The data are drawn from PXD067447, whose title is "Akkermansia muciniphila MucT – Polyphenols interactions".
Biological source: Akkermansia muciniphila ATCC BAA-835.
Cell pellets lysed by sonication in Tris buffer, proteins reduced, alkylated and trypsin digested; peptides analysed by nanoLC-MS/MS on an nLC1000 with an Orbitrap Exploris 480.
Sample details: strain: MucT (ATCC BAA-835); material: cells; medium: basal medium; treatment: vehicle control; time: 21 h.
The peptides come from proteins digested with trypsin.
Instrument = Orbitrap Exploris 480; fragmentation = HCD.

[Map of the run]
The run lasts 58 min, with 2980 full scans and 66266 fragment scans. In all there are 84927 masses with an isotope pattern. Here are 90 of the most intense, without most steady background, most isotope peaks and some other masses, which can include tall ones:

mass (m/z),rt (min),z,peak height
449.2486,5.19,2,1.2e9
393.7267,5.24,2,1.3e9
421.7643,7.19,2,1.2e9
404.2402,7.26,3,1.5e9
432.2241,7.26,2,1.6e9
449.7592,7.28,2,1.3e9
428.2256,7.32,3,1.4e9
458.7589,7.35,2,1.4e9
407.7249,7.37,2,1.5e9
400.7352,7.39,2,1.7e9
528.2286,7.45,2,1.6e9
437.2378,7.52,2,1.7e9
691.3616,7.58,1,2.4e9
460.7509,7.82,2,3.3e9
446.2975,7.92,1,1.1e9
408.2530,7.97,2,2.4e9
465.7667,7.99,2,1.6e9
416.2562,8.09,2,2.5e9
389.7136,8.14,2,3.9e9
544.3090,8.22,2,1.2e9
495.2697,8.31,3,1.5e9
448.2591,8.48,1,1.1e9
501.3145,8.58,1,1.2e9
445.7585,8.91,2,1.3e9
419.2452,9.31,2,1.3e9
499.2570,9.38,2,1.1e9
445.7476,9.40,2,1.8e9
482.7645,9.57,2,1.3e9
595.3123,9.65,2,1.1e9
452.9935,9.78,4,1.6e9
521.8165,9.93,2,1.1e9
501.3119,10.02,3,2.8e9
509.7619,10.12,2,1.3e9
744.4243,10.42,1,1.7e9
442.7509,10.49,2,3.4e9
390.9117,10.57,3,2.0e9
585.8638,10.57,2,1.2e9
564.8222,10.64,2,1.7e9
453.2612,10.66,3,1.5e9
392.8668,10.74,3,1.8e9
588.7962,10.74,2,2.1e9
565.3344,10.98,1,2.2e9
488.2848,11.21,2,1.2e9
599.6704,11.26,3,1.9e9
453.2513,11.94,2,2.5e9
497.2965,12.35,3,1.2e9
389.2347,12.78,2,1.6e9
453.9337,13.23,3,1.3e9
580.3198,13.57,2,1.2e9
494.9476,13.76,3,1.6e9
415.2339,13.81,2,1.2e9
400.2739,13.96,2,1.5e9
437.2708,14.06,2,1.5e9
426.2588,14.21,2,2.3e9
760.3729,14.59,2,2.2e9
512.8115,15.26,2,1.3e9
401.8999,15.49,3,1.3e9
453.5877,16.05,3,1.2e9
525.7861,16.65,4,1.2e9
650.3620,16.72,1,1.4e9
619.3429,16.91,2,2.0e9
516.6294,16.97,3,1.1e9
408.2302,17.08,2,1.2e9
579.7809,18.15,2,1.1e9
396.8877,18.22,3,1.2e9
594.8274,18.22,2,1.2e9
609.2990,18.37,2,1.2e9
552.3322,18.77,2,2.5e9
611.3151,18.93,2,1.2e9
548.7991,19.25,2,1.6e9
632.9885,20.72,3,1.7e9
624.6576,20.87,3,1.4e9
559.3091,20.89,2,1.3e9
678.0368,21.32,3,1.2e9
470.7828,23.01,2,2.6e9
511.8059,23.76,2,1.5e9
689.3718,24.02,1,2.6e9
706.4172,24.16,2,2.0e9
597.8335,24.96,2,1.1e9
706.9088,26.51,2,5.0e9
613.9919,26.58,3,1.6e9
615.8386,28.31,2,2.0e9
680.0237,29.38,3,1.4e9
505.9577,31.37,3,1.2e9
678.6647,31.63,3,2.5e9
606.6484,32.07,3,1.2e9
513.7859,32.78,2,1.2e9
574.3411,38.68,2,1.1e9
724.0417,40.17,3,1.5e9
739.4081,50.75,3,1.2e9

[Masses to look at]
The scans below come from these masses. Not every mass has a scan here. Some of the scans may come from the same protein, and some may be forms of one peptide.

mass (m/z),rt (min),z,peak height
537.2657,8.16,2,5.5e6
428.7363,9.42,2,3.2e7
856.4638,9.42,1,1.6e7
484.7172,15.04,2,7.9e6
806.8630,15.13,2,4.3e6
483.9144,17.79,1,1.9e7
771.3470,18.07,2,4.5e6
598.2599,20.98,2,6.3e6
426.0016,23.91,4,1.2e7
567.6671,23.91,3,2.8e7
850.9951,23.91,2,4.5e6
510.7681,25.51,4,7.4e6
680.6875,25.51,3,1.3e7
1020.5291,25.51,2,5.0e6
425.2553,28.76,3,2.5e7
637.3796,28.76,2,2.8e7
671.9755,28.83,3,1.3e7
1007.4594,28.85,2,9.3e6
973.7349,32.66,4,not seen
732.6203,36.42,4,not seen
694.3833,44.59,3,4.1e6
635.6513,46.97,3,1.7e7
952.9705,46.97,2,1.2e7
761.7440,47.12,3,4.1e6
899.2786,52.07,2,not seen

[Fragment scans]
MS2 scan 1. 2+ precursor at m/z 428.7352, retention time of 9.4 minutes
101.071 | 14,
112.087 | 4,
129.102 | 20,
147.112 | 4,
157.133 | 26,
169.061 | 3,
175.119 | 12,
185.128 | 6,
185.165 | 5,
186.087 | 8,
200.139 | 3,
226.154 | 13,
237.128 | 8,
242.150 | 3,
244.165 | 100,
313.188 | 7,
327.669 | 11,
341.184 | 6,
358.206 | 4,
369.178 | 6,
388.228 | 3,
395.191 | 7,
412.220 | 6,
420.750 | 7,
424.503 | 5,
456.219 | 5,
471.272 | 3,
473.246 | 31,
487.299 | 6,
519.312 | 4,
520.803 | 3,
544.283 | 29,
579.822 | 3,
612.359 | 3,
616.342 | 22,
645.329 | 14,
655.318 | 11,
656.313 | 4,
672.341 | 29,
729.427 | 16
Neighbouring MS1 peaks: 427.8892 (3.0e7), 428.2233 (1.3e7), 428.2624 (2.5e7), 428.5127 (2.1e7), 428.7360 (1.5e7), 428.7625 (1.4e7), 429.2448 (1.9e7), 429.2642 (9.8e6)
Assignment: ALQAPNSR
Confidence: very high, 99%
Fragment annotation: y(1) = 175.119, y(4) = 473.246, y(4)++ = 237.128, y(5) = 544.283, y(6) = 672.341, b(2) = 185.128, b(3) = 313.188, y(4)-NH3 = 456.219, y(6)-NH3 = 655.318, y(6)-H2O++ = 327.669, a(2) = 157.133, immonium Q = 101.071, immonium R-NH3 = 112.087

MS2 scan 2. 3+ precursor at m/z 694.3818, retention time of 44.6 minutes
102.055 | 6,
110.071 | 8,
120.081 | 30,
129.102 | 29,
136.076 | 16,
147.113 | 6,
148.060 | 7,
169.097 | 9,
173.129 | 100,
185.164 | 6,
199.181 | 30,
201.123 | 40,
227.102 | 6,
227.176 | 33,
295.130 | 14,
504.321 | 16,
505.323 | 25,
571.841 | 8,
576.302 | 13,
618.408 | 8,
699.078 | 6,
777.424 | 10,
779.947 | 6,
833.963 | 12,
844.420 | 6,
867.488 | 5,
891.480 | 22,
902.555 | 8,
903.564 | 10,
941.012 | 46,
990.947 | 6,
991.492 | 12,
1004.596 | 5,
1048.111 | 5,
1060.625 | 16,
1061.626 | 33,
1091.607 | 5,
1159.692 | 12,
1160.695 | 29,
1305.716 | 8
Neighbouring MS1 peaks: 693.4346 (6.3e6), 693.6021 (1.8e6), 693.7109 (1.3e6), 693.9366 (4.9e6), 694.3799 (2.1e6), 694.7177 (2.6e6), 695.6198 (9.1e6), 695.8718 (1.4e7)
Assignment: SIVDLSTALARKSYPALFE
Confidence: high, 90%
Fragment annotation: y(1) = 148.060, y(2) = 295.130, y(5) = 576.302, y(14)++ = 777.424, y(15)++ = 833.963, y(16)++ = 891.480, y(17)++ = 941.012, b(2) = 201.123, a(2) = 173.129, internal PA = 169.097, immonium E = 102.055, immonium F = 120.081, immonium Y = 136.076

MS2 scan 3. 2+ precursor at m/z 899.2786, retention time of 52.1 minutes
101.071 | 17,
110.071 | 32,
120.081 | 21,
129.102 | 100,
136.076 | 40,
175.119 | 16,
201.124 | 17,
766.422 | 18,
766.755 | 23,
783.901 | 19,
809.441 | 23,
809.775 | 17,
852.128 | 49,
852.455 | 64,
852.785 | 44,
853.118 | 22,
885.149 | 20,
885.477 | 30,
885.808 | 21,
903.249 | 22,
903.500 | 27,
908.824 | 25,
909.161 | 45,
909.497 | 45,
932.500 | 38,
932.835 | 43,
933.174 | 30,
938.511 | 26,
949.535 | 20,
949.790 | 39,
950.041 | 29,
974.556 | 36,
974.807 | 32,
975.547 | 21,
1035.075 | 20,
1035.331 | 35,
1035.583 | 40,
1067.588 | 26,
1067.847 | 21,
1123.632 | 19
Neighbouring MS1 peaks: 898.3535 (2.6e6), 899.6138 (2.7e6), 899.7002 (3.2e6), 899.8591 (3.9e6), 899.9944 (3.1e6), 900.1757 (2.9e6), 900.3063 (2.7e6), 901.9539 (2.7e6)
Assignment: no confident match

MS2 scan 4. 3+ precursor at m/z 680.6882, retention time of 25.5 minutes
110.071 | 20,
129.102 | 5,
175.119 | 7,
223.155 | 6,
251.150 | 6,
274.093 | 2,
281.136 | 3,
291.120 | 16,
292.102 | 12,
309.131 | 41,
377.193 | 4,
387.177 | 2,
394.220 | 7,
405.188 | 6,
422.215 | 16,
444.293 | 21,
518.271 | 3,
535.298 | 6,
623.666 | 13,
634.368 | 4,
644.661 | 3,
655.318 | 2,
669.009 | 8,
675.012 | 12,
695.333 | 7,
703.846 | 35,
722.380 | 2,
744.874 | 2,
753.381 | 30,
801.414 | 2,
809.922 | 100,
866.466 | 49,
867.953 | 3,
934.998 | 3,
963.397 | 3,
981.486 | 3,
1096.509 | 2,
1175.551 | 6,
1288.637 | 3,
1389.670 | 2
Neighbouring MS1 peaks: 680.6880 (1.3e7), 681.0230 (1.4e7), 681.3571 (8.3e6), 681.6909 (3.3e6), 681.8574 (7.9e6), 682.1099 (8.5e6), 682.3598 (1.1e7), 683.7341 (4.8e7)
Assignment: GNHIIVPGRDMQYDGVLR
Confidence: very high, 99%
Fragment annotation: y(1) = 175.119, y(4) = 444.293, y(6) = 722.380, y(8) = 981.486, y(9) = 1096.509, y(11)++ = 655.318, y(12)++ = 703.846, y(13)++ = 753.381, y(14)++ = 809.922, y(15)++ = 866.466, y(16)++ = 934.998, y(16)+++ = 623.666, b(3) = 309.131, b(4) = 422.215, b(5) = 535.298, b(6) = 634.368, y(12)-NH3 = 1389.670, y(12)-NH3++ = 695.333, y(13)-NH3++ = 744.874, y(14)-NH3++ = 801.414, b(3)-H2O = 291.120, b(3)-NH3 = 292.102, b(4)-NH3 = 405.188, b(5)-NH3 = 518.271, a(3) = 281.136, a(4) = 394.220, precursor-NH3+++ = 675.012, internal HI-CO = 223.155, internal HI = 251.150, immonium H = 110.071

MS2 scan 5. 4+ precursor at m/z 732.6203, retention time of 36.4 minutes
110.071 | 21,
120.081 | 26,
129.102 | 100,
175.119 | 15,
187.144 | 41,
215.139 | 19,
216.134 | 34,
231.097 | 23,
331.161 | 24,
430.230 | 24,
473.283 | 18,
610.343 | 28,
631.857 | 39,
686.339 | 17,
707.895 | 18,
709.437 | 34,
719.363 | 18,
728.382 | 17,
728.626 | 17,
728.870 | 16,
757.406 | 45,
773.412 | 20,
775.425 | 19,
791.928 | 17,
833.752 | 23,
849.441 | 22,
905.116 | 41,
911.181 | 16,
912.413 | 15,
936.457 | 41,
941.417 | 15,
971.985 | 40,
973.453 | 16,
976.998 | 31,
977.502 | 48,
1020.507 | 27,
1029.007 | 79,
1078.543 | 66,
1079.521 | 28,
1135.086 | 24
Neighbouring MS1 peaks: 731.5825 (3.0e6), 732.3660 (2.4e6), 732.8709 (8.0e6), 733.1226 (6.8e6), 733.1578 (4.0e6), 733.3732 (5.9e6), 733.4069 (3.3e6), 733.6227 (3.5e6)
Assignment: TLDSGGDKLPCEQLRTPEPNPFLGWR isolated at M+1
Confidence: low, 60%
Fragment annotation: y(1) = 175.119, y(6) = 775.425, y(13)++ = 791.928, y(16)++ = 971.985, y(17)++ = 1020.507, b(2) = 215.139, a(2) = 187.144, immonium F = 120.081

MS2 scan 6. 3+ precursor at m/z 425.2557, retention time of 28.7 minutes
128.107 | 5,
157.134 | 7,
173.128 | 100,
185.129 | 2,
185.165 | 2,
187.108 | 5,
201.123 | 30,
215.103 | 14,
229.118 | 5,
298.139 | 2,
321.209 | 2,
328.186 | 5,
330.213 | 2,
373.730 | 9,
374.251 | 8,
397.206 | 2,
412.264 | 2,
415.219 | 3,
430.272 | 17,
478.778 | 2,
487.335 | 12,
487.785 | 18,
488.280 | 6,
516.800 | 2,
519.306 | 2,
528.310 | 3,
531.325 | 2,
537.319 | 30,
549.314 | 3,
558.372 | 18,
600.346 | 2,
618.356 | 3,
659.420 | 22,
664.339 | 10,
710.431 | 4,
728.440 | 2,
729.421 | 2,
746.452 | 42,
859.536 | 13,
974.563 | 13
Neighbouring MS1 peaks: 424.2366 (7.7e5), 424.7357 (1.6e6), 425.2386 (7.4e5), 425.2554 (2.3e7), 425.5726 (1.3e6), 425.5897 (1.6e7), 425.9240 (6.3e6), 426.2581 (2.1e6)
Against scan 2, this peptide measures about 807.38 Da lighter. Shared peaks include scan 2's b(2). Moved by the same mass, divided by the ion's charge: that scan's y(14)++ to 373.730 (y(7)++ here), y(15)++ to 430.272 (y(8)++ here), y(16)++ to 487.785 (y(9)++ here), y(17)++ to 537.319 (y(10)++ here).
Assignment: SIVDLSTALARK
Confidence: very high, 99%
Fragment annotation: y(3) = 374.251, y(4) = 487.335, y(5) = 558.372, y(6) = 659.420, y(6)++ = 330.213, y(7) = 746.452, y(7)++ = 373.730, y(8) = 859.536, y(8)++ = 430.272, y(9) = 974.563, y(9)++ = 487.785, y(10)++ = 537.319, b(2) = 201.123, b(4) = 415.219, y(6)-H2O++ = 321.209, y(7)-H2O = 728.440, y(7)-NH3 = 729.421, y(9)-H2O++ = 478.778, b(4)-H2O = 397.206, a(2) = 173.128, internal AL-CO = 157.134, internal AL = 185.129, internal VD-CO = 187.108, internal VD = 215.103, internal DL = 229.118, internal IVD = 328.186, internal ALAR = 412.264

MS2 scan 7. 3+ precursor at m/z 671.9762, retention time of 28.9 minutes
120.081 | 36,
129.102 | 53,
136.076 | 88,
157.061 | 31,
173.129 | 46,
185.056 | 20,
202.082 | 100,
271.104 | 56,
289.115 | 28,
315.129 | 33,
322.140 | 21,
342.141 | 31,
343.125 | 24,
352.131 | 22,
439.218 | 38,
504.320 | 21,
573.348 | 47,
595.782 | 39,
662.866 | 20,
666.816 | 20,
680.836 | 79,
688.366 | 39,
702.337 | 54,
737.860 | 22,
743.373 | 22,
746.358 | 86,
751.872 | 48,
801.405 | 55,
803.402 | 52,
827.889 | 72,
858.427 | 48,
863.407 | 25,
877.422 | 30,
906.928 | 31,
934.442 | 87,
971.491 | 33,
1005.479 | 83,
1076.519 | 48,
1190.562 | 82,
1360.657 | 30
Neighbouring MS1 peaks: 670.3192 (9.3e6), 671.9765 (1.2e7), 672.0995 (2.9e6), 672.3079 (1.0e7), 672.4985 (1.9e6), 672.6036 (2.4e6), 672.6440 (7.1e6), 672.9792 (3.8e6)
Assignment: SNSAYMGINAAMDDVRNGK
Confidence: very high, 99%
Fragment annotation: y(5) = 573.348, y(7) = 803.402, y(8) = 934.442, y(9) = 1005.479, y(10) = 1076.519, y(11) = 1190.562, y(11)++ = 595.782, y(13) = 1360.657, y(13)++ = 680.836, y(14)++ = 746.358, y(15)++ = 827.889, y(16)++ = 863.407, y(17)++ = 906.928, b(2) = 202.082, b(3) = 289.115, y(1)-H2O = 129.102, b(2)-NH3 = 185.056, b(3)-H2O = 271.104, b(4)-H2O = 342.141, b(4)-NH3 = 343.125, internal SAY = 322.140, internal YMG = 352.131, immonium Y = 136.076

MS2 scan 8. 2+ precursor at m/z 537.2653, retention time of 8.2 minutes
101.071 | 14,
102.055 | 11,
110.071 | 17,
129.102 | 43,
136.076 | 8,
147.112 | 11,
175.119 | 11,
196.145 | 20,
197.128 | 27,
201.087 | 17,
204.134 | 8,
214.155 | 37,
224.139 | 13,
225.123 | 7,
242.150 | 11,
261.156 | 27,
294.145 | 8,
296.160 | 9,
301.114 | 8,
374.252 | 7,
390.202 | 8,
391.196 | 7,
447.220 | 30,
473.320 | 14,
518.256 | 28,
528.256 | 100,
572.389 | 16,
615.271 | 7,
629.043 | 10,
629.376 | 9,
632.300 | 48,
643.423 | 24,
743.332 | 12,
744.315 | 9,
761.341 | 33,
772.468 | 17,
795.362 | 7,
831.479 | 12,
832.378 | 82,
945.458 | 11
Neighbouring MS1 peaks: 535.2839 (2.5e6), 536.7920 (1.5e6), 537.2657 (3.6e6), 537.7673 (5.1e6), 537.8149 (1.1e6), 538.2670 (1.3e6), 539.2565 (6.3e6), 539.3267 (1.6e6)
Assignment: QLAENAGEGGK
Confidence: very high, 99%
Fragment annotation: y(1) = 147.112, y(2) = 204.134, y(3) = 261.156, y(4) = 390.202, y(5) = 447.220, y(6) = 518.256, y(7) = 632.300, y(8) = 761.341, y(9) = 832.378, y(10) = 945.458, b(2) = 242.150, y(1)-H2O = 129.102, y(7)-NH3 = 615.271, y(8)-H2O = 743.332, y(8)-NH3 = 744.315, b(2)-H2O = 224.139, b(2)-NH3 = 225.123, b(3)-NH3 = 296.160, b(8)-H2O = 795.362, a(1) = 101.071, a(2) = 214.155, precursor-H2O++ = 528.256, internal AE = 201.087, internal GEGG = 301.114, immonium E = 102.055

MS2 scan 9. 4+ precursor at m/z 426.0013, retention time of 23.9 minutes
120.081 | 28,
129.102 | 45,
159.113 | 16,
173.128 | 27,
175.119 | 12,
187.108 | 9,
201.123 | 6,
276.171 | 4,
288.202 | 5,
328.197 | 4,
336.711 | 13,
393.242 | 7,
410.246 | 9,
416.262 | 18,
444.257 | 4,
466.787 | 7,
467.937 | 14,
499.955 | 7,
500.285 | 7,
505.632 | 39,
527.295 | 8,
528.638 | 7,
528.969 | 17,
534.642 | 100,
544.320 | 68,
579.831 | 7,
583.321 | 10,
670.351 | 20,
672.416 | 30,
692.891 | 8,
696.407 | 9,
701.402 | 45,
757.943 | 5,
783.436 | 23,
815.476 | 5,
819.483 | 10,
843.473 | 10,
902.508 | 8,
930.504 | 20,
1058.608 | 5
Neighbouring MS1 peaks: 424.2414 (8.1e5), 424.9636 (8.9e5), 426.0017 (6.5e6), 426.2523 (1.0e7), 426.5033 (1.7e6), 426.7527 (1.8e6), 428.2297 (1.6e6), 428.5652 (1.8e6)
Assignment: VSLSRPELFKQQLR
Confidence: very high, 99%
Fragment annotation: y(1) = 175.119, y(2) = 288.202, y(3) = 416.262, y(4) = 544.320, y(5) = 672.416, y(5)++ = 336.711, y(6) = 819.483, y(6)++ = 410.246, y(7)++ = 466.787, y(9)++ = 579.831, y(11)++ = 701.402, y(11)+++ = 467.937, y(12)++ = 757.943, y(12)+++ = 505.632, y(13)+++ = 534.642, b(2) = 187.108, y(4)-NH3 = 527.295, y(5)-NH3++ = 328.197, y(11)-NH3++ = 692.891, a(2) = 159.113, internal SL-CO = 173.128, internal SL = 201.123, internal FK = 276.171, internal SLSR = 444.257, immonium F = 120.081

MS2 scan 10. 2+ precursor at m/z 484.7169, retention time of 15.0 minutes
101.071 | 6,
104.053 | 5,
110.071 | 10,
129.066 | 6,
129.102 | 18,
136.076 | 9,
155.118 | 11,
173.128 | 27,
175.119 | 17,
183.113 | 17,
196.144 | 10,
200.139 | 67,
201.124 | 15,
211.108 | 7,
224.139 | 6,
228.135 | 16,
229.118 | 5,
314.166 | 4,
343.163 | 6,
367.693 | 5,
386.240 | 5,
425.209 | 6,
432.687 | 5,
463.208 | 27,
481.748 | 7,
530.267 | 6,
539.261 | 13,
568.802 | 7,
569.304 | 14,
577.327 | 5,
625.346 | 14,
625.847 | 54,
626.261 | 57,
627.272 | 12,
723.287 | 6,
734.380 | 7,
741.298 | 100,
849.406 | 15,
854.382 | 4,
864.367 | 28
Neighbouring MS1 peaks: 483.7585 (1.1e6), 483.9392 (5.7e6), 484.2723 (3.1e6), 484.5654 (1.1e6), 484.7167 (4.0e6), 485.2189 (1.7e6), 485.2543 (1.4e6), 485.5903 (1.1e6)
Assignment: NLDYGQCR
Confidence: very high, 99%
Fragment annotation: y(1) = 175.119, y(4) = 463.208, y(6) = 741.298, y(7) = 854.382, b(2) = 228.135, b(3) = 343.163, y(6)-H2O = 723.287, b(2)-NH3 = 211.108, a(2) = 200.139, internal LD-CO = 201.124, internal LD = 229.118, immonium Q = 101.071, immonium Y = 136.076

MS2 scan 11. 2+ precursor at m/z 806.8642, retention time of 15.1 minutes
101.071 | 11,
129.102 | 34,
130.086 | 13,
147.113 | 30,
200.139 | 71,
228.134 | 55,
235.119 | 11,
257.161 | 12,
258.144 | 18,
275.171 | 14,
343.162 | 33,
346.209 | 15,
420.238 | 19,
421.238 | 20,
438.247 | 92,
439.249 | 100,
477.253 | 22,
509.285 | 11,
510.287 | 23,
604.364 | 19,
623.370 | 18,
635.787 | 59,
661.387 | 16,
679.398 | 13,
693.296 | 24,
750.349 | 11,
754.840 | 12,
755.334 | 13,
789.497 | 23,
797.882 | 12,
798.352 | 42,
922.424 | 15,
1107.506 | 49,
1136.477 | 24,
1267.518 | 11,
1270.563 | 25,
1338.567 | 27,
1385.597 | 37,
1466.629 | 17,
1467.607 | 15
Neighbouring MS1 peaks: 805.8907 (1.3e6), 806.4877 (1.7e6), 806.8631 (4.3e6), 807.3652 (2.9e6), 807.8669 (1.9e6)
Compared with scan 10, this peptide measures about 644.29 Da heavier. Shared peaks include that scan's b(2) and b(3). Moved by the same mass: scan 10's y(4) to 1107.506 (y(9) here), y(6) to 1385.597 (y(11) here).
Assignment: NLDYGQC(+71.04)RDMAQK
Confidence: moderate, 70%
Fragment annotation: y(1) = 147.113, y(2) = 275.171, y(3) = 346.209, y(4) = 477.253, y(7) = 922.424, y(9) = 1107.506, y(10) = 1270.563, y(10)++ = 635.787, y(11) = 1385.597, y(11)++ = 693.296, b(2) = 228.134, b(3) = 343.162, b(9) = 1136.477, b(10) = 1267.518, b(11) = 1338.567, b(12) = 1466.629, y(1)-H2O = 129.102, y(1)-NH3 = 130.086, y(2)-H2O = 257.161, y(2)-NH3 = 258.144, a(2) = 200.139, precursor-NH3++ = 798.352, immonium Q = 101.071

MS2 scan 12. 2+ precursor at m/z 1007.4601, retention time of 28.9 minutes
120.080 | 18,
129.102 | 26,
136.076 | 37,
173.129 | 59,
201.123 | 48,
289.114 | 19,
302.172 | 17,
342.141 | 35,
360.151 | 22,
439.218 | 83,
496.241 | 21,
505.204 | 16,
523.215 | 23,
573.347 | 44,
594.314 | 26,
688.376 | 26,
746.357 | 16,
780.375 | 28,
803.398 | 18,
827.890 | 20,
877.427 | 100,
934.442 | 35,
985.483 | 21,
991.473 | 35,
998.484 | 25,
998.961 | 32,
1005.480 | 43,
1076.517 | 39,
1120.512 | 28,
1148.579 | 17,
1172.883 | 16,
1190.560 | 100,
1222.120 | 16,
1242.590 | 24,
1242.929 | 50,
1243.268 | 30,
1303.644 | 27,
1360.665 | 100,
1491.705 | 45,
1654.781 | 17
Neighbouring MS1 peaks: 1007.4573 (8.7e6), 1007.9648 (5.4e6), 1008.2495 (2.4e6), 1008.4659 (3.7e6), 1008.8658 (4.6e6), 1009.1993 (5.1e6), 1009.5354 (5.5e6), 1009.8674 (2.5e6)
Same neutral mass as scan 7, in a different charge state and at about the same time. Shared peaks include scan 7's y(7), y(8), y(9), y(10), y(11), y(13), y(14)++ and y(15)++.
Assignment: SNSAYMGINAAMDDVRNGK
Confidence: very high, 99%
Fragment annotation: y(5) = 573.347, y(6) = 688.376, y(7) = 803.398, y(8) = 934.442, y(9) = 1005.480, y(10) = 1076.517, y(11) = 1190.560, y(12) = 1303.644, y(13) = 1360.665, y(14) = 1491.705, y(14)++ = 746.357, y(15) = 1654.781, y(15)++ = 827.890, b(3) = 289.114, b(4) = 360.151, b(5) = 523.215, y(1)-H2O = 129.102, b(4)-H2O = 342.141, b(5)-H2O = 505.204, immonium Y = 136.076
Likely co-fragmented peptide: SLTPLFKTGEHQDFKNRSLYYAFYENPGEHNAPR/4 at m/z 1007.49, with b(2) = 201.123, b(3) = 302.172, y(5) = 594.314, y(7) = 780.375, y(8) = 877.427, y(9) = 991.473, y(10) = 1120.512

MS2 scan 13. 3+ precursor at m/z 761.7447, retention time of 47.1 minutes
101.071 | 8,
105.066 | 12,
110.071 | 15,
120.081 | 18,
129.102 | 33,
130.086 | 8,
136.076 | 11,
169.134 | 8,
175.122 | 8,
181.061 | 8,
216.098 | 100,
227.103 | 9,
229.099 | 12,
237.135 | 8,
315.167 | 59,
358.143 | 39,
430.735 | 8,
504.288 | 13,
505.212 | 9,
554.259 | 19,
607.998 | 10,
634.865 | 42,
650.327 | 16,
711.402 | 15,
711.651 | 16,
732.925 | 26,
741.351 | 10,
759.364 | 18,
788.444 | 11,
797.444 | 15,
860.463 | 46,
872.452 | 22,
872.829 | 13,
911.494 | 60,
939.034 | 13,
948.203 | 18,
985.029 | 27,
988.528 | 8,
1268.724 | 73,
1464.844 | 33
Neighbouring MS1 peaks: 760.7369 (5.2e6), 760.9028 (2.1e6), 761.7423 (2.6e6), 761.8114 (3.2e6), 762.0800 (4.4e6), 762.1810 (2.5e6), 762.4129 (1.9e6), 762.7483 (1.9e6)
Assignment: SQVFPMEPVPEEELAALLKR
Confidence: high, 90%
Fragment annotation: y(11) = 1268.724, y(11)++ = 634.865, y(13) = 1464.844, y(13)++ = 732.925, y(14)++ = 797.444, y(16)++ = 911.494, y(17)++ = 985.029, b(2) = 216.098, b(3) = 315.167, y(14)-H2O++ = 788.444, internal EP = 227.103, internal PM = 229.099, internal PME = 358.143, internal FPME = 505.212, immonium Q = 101.071, immonium F = 120.081

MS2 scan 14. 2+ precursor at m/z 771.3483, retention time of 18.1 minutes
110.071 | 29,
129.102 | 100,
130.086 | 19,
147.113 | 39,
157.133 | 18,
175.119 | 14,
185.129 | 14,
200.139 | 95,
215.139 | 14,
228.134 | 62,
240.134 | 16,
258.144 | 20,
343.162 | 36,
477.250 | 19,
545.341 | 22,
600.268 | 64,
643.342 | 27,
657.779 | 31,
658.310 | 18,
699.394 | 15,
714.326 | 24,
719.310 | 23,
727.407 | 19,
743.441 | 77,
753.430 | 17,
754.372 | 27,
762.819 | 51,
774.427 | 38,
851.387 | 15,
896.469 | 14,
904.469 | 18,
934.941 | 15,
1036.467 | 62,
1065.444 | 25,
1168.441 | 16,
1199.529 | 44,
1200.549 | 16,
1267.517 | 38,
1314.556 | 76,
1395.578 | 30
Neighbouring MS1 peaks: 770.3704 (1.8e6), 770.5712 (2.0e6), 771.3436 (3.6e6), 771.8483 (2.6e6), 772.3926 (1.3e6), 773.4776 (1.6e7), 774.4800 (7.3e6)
Relative to scan 10, this peptide measures about 573.26 Da heavier. Recurring here: scan 10's b(2) and b(3). Shifted by that mass: scan 10's y(4) to 1036.467 (y(9) here), y(6) to 1314.556 (y(11) here).
Assignment: NLDYGQCRDMAQK
Confidence: very high, 99%
Fragment annotation: y(1) = 147.113, y(4) = 477.250, y(7) = 851.387, y(9) = 1036.467, y(10) = 1199.529, y(10)++ = 600.268, y(11) = 1314.556, y(11)++ = 657.779, y(12)++ = 714.326, b(2) = 228.134, b(3) = 343.162, b(9) = 1065.444, b(11) = 1267.517, b(12) = 1395.578, y(1)-H2O = 129.102, y(1)-NH3 = 130.086, y(2)-NH3 = 258.144, a(2) = 200.139

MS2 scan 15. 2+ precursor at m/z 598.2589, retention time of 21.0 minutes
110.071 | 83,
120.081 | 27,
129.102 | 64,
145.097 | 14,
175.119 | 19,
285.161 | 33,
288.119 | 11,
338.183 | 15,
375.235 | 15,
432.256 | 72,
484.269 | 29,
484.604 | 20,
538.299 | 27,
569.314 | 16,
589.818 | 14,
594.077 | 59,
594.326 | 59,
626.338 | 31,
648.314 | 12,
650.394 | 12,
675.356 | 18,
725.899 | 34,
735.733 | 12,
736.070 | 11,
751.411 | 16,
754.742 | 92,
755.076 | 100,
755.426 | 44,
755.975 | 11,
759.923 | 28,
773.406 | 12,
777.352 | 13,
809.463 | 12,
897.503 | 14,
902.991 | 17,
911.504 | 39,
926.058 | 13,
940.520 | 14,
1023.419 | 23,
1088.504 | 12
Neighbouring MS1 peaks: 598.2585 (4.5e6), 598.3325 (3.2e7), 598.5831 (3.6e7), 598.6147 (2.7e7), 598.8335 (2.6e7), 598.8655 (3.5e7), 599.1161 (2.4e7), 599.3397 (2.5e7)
Assignment: TADMEDVMQR
Confidence: high, 90%
Fragment annotation: y(1) = 175.119, y(5) = 648.314, y(6) = 777.352, y(8) = 1023.419, b(3) = 288.119, a(2) = 145.097
Likely co-fragmented peptide: KGQEIVREPRPVEVFGHGISR/4 at m/z 598.33, with y(3) = 375.235, y(4) = 432.256, y(5) = 569.314, y(6) = 626.338, y(7) = 773.406, b(8) = 940.520

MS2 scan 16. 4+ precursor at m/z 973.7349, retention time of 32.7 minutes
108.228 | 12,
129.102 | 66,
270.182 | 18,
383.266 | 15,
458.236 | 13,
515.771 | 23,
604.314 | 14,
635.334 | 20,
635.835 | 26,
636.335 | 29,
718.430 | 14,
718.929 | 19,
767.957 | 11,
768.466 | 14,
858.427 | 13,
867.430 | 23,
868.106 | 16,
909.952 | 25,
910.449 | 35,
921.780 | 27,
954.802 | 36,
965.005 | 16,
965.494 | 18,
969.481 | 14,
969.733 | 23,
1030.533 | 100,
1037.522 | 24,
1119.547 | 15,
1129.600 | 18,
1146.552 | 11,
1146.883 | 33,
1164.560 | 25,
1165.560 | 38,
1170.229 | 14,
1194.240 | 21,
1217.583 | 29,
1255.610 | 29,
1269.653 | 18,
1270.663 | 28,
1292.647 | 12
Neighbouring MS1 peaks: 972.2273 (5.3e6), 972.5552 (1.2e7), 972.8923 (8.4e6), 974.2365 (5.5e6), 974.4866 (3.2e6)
Assignment: KLAAAGGADAARLEYLYSHDYPEHYVPQAYLPEGR
Confidence: low, 60%
Fragment annotation: y(4) = 458.236, y(9) = 1030.533, y(9)++ = 515.771, y(10) = 1129.600, y(11) = 1292.647, y(15)++ = 909.952, y(20)++ = 1217.583, y(30)+++ = 1146.552, y(31)+++ = 1170.229, b(20)++ = 1037.522, b(24)+++ = 867.430, b(25)+++ = 921.780, b(26)+++ = 954.802, precursor-NH3++++ = 969.481, y(15)++ M+1 = 910.449, precursor-NH3++++ M+1 = 969.733, y(30)+++ M+1 = 1146.883
Likely co-fragmented peptide: GVLLVDGKPAMNFPVCTGK/2 at m/z 973.52, with b(3) = 270.182, b(4) = 383.266, y(6) = 604.314, y(11) = 1164.560

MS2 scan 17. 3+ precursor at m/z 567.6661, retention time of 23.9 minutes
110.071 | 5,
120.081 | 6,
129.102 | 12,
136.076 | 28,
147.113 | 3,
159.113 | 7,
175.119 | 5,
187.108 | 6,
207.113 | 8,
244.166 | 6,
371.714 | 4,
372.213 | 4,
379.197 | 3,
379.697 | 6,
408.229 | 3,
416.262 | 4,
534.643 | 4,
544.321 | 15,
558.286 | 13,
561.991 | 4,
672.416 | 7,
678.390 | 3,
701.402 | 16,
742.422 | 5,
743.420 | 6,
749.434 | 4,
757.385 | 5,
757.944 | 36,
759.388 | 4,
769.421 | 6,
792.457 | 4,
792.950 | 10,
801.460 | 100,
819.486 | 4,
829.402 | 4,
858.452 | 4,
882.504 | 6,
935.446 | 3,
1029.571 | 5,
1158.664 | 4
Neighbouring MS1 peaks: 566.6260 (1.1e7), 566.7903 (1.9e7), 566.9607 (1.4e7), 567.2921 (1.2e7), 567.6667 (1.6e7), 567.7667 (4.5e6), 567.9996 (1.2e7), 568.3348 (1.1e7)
Same neutral mass as scan 9, in a different charge state and at about the same time. Recurring here: that scan's y(1), y(3), y(4), y(5), y(6), y(11)++, y(12)++ and y(13)+++.
Assignment: VSLSRPELFKQQLR
Confidence: very high, 99%
Fragment annotation: y(1) = 175.119, y(3) = 416.262, y(4) = 544.321, y(5) = 672.416, y(6) = 819.486, y(9) = 1158.664, y(11)++ = 701.402, y(12)++ = 757.944, y(13)++ = 801.460, y(13)+++ = 534.643, b(2) = 187.108, b(7) = 769.421, b(8) = 882.504, b(9) = 1029.571, y(12)-NH3++ = 749.434, y(13)-H2O++ = 792.457, y(13)-NH3++ = 792.950, a(2) = 159.113, precursor-NH3+++ = 561.991, immonium F = 120.081

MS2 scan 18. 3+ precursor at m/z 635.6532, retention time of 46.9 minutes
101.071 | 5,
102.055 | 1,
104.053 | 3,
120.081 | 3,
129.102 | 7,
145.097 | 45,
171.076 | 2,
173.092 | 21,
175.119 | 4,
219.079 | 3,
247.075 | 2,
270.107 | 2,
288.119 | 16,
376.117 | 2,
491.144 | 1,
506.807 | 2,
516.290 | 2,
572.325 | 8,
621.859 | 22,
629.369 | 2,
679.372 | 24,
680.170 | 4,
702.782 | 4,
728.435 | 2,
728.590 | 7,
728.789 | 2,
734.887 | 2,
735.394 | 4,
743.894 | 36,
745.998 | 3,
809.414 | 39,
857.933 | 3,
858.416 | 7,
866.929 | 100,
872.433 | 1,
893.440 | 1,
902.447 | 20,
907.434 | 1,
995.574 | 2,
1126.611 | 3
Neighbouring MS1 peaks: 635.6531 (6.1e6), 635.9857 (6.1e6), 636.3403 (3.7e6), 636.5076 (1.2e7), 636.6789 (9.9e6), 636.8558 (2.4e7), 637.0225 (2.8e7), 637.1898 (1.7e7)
Assignment: TADMEDVMQRVINNLR
Confidence: very high, 99%
Fragment annotation: y(1) = 175.119, y(4) = 516.290, y(5) = 629.369, y(6) = 728.435, y(8)++ = 506.807, y(9)++ = 572.325, y(10)++ = 621.859, y(11)++ = 679.372, y(12)++ = 743.894, y(13)++ = 809.414, y(14)++ = 866.929, y(15)++ = 902.447, b(2) = 173.092, b(3) = 288.119, y(8)-NH3 = 995.574, y(9)-NH3 = 1126.611, y(12)-H2O++ = 734.887, y(14)-NH3++ = 858.416, y(15)-H2O++ = 893.440, b(3)-H2O = 270.107, a(2) = 145.097, internal DM-CO = 219.079, internal DM = 247.075, internal DME = 376.117, internal DMED = 491.144, immonium Q = 101.071, immonium E = 102.055, immonium M = 104.053, y(12)-H2O++ M+1 = 735.394

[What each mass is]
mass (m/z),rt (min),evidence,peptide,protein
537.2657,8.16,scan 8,QLAENAGEGGK,Replication-associated recombination protein A (B2UL85)
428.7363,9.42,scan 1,ALQAPNSR,Phosphoenolpyruvate-protein phosphotransferase (B2UML8)
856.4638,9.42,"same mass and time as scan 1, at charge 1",ALQAPNSR,Phosphoenolpyruvate-protein phosphotransferase (B2UML8)
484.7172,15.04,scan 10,NLDYGQCR,Phosphoenolpyruvate-protein phosphotransferase (B2UML8)
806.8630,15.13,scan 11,NLDYGQC(+71.04)RDMAQK (uncertain),"Phosphoenolpyruvate-protein phosphotransferase (B2UML8), if the peptide is right"
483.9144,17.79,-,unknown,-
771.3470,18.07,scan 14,NLDYGQCRDMAQK,Phosphoenolpyruvate-protein phosphotransferase (B2UML8)
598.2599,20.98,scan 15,TADMEDVMQR,Phosphoenolpyruvate-protein phosphotransferase (B2UML8)
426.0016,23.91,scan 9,VSLSRPELFKQQLR,Phosphoenolpyruvate-protein phosphotransferase (B2UML8)
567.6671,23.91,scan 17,VSLSRPELFKQQLR,Phosphoenolpyruvate-protein phosphotransferase (B2UML8)
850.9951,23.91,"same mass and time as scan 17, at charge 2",VSLSRPELFKQQLR,Phosphoenolpyruvate-protein phosphotransferase (B2UML8)
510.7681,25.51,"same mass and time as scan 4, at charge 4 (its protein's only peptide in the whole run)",GNHIIVPGRDMQYDGVLR,Uncharacterized protein (B2ULT8) (rests on one peptide)
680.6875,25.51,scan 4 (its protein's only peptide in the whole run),GNHIIVPGRDMQYDGVLR,Uncharacterized protein (B2ULT8) (rests on one peptide)
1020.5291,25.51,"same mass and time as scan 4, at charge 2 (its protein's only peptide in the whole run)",GNHIIVPGRDMQYDGVLR,Uncharacterized protein (B2ULT8) (rests on one peptide)
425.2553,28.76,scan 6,SIVDLSTALARK,Phosphoenolpyruvate-protein phosphotransferase (B2UML8)
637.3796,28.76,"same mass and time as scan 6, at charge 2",SIVDLSTALARK,Phosphoenolpyruvate-protein phosphotransferase (B2UML8)
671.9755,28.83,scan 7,SNSAYMGINAAMDDVRNGK,Replication-associated recombination protein A (B2UL85)
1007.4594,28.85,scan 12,SNSAYMGINAAMDDVRNGK,Replication-associated recombination protein A (B2UL85)
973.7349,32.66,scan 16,KLAAAGGADAARLEYLYSHDYPEHYVPQAYLPEGR (uncertain),"Replication-associated recombination protein A (B2UL85), if the peptide is right"
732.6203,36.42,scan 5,TLDSGGDKLPCEQLRTPEPNPFLGWR isolated at M+1 (uncertain),"Phosphoenolpyruvate-protein phosphotransferase (B2UML8), if the peptide is right"
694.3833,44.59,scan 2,SIVDLSTALARKSYPALFE,Phosphoenolpyruvate-protein phosphotransferase (B2UML8)
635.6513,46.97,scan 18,TADMEDVMQRVINNLR,Phosphoenolpyruvate-protein phosphotransferase (B2UML8)
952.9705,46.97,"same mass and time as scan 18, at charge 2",TADMEDVMQRVINNLR,Phosphoenolpyruvate-protein phosphotransferase (B2UML8)
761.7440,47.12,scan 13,SQVFPMEPVPEEELAALLKR,Replication-associated recombination protein A (B2UL85)
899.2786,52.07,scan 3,unknown,-

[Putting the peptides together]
- Scans 1, 2, 6, 9, 10, 14, 15, 17 and 18: 8 peptides of Phosphoenolpyruvate-protein phosphotransferase (Amuc_1756, B2UML8). These scans cover residues 138-153, 375-388 and 553-592 of its 592 residues. Scans 5 and 11 may belong here too.
- Scans 7, 8, 12 and 13: 3 peptides of Replication-associated recombination protein A (Amuc_0027, B2UL85). These scans cover residues 168-187, 357-375 and 447-457 of its 459 residues. Scan 16 may belong here too.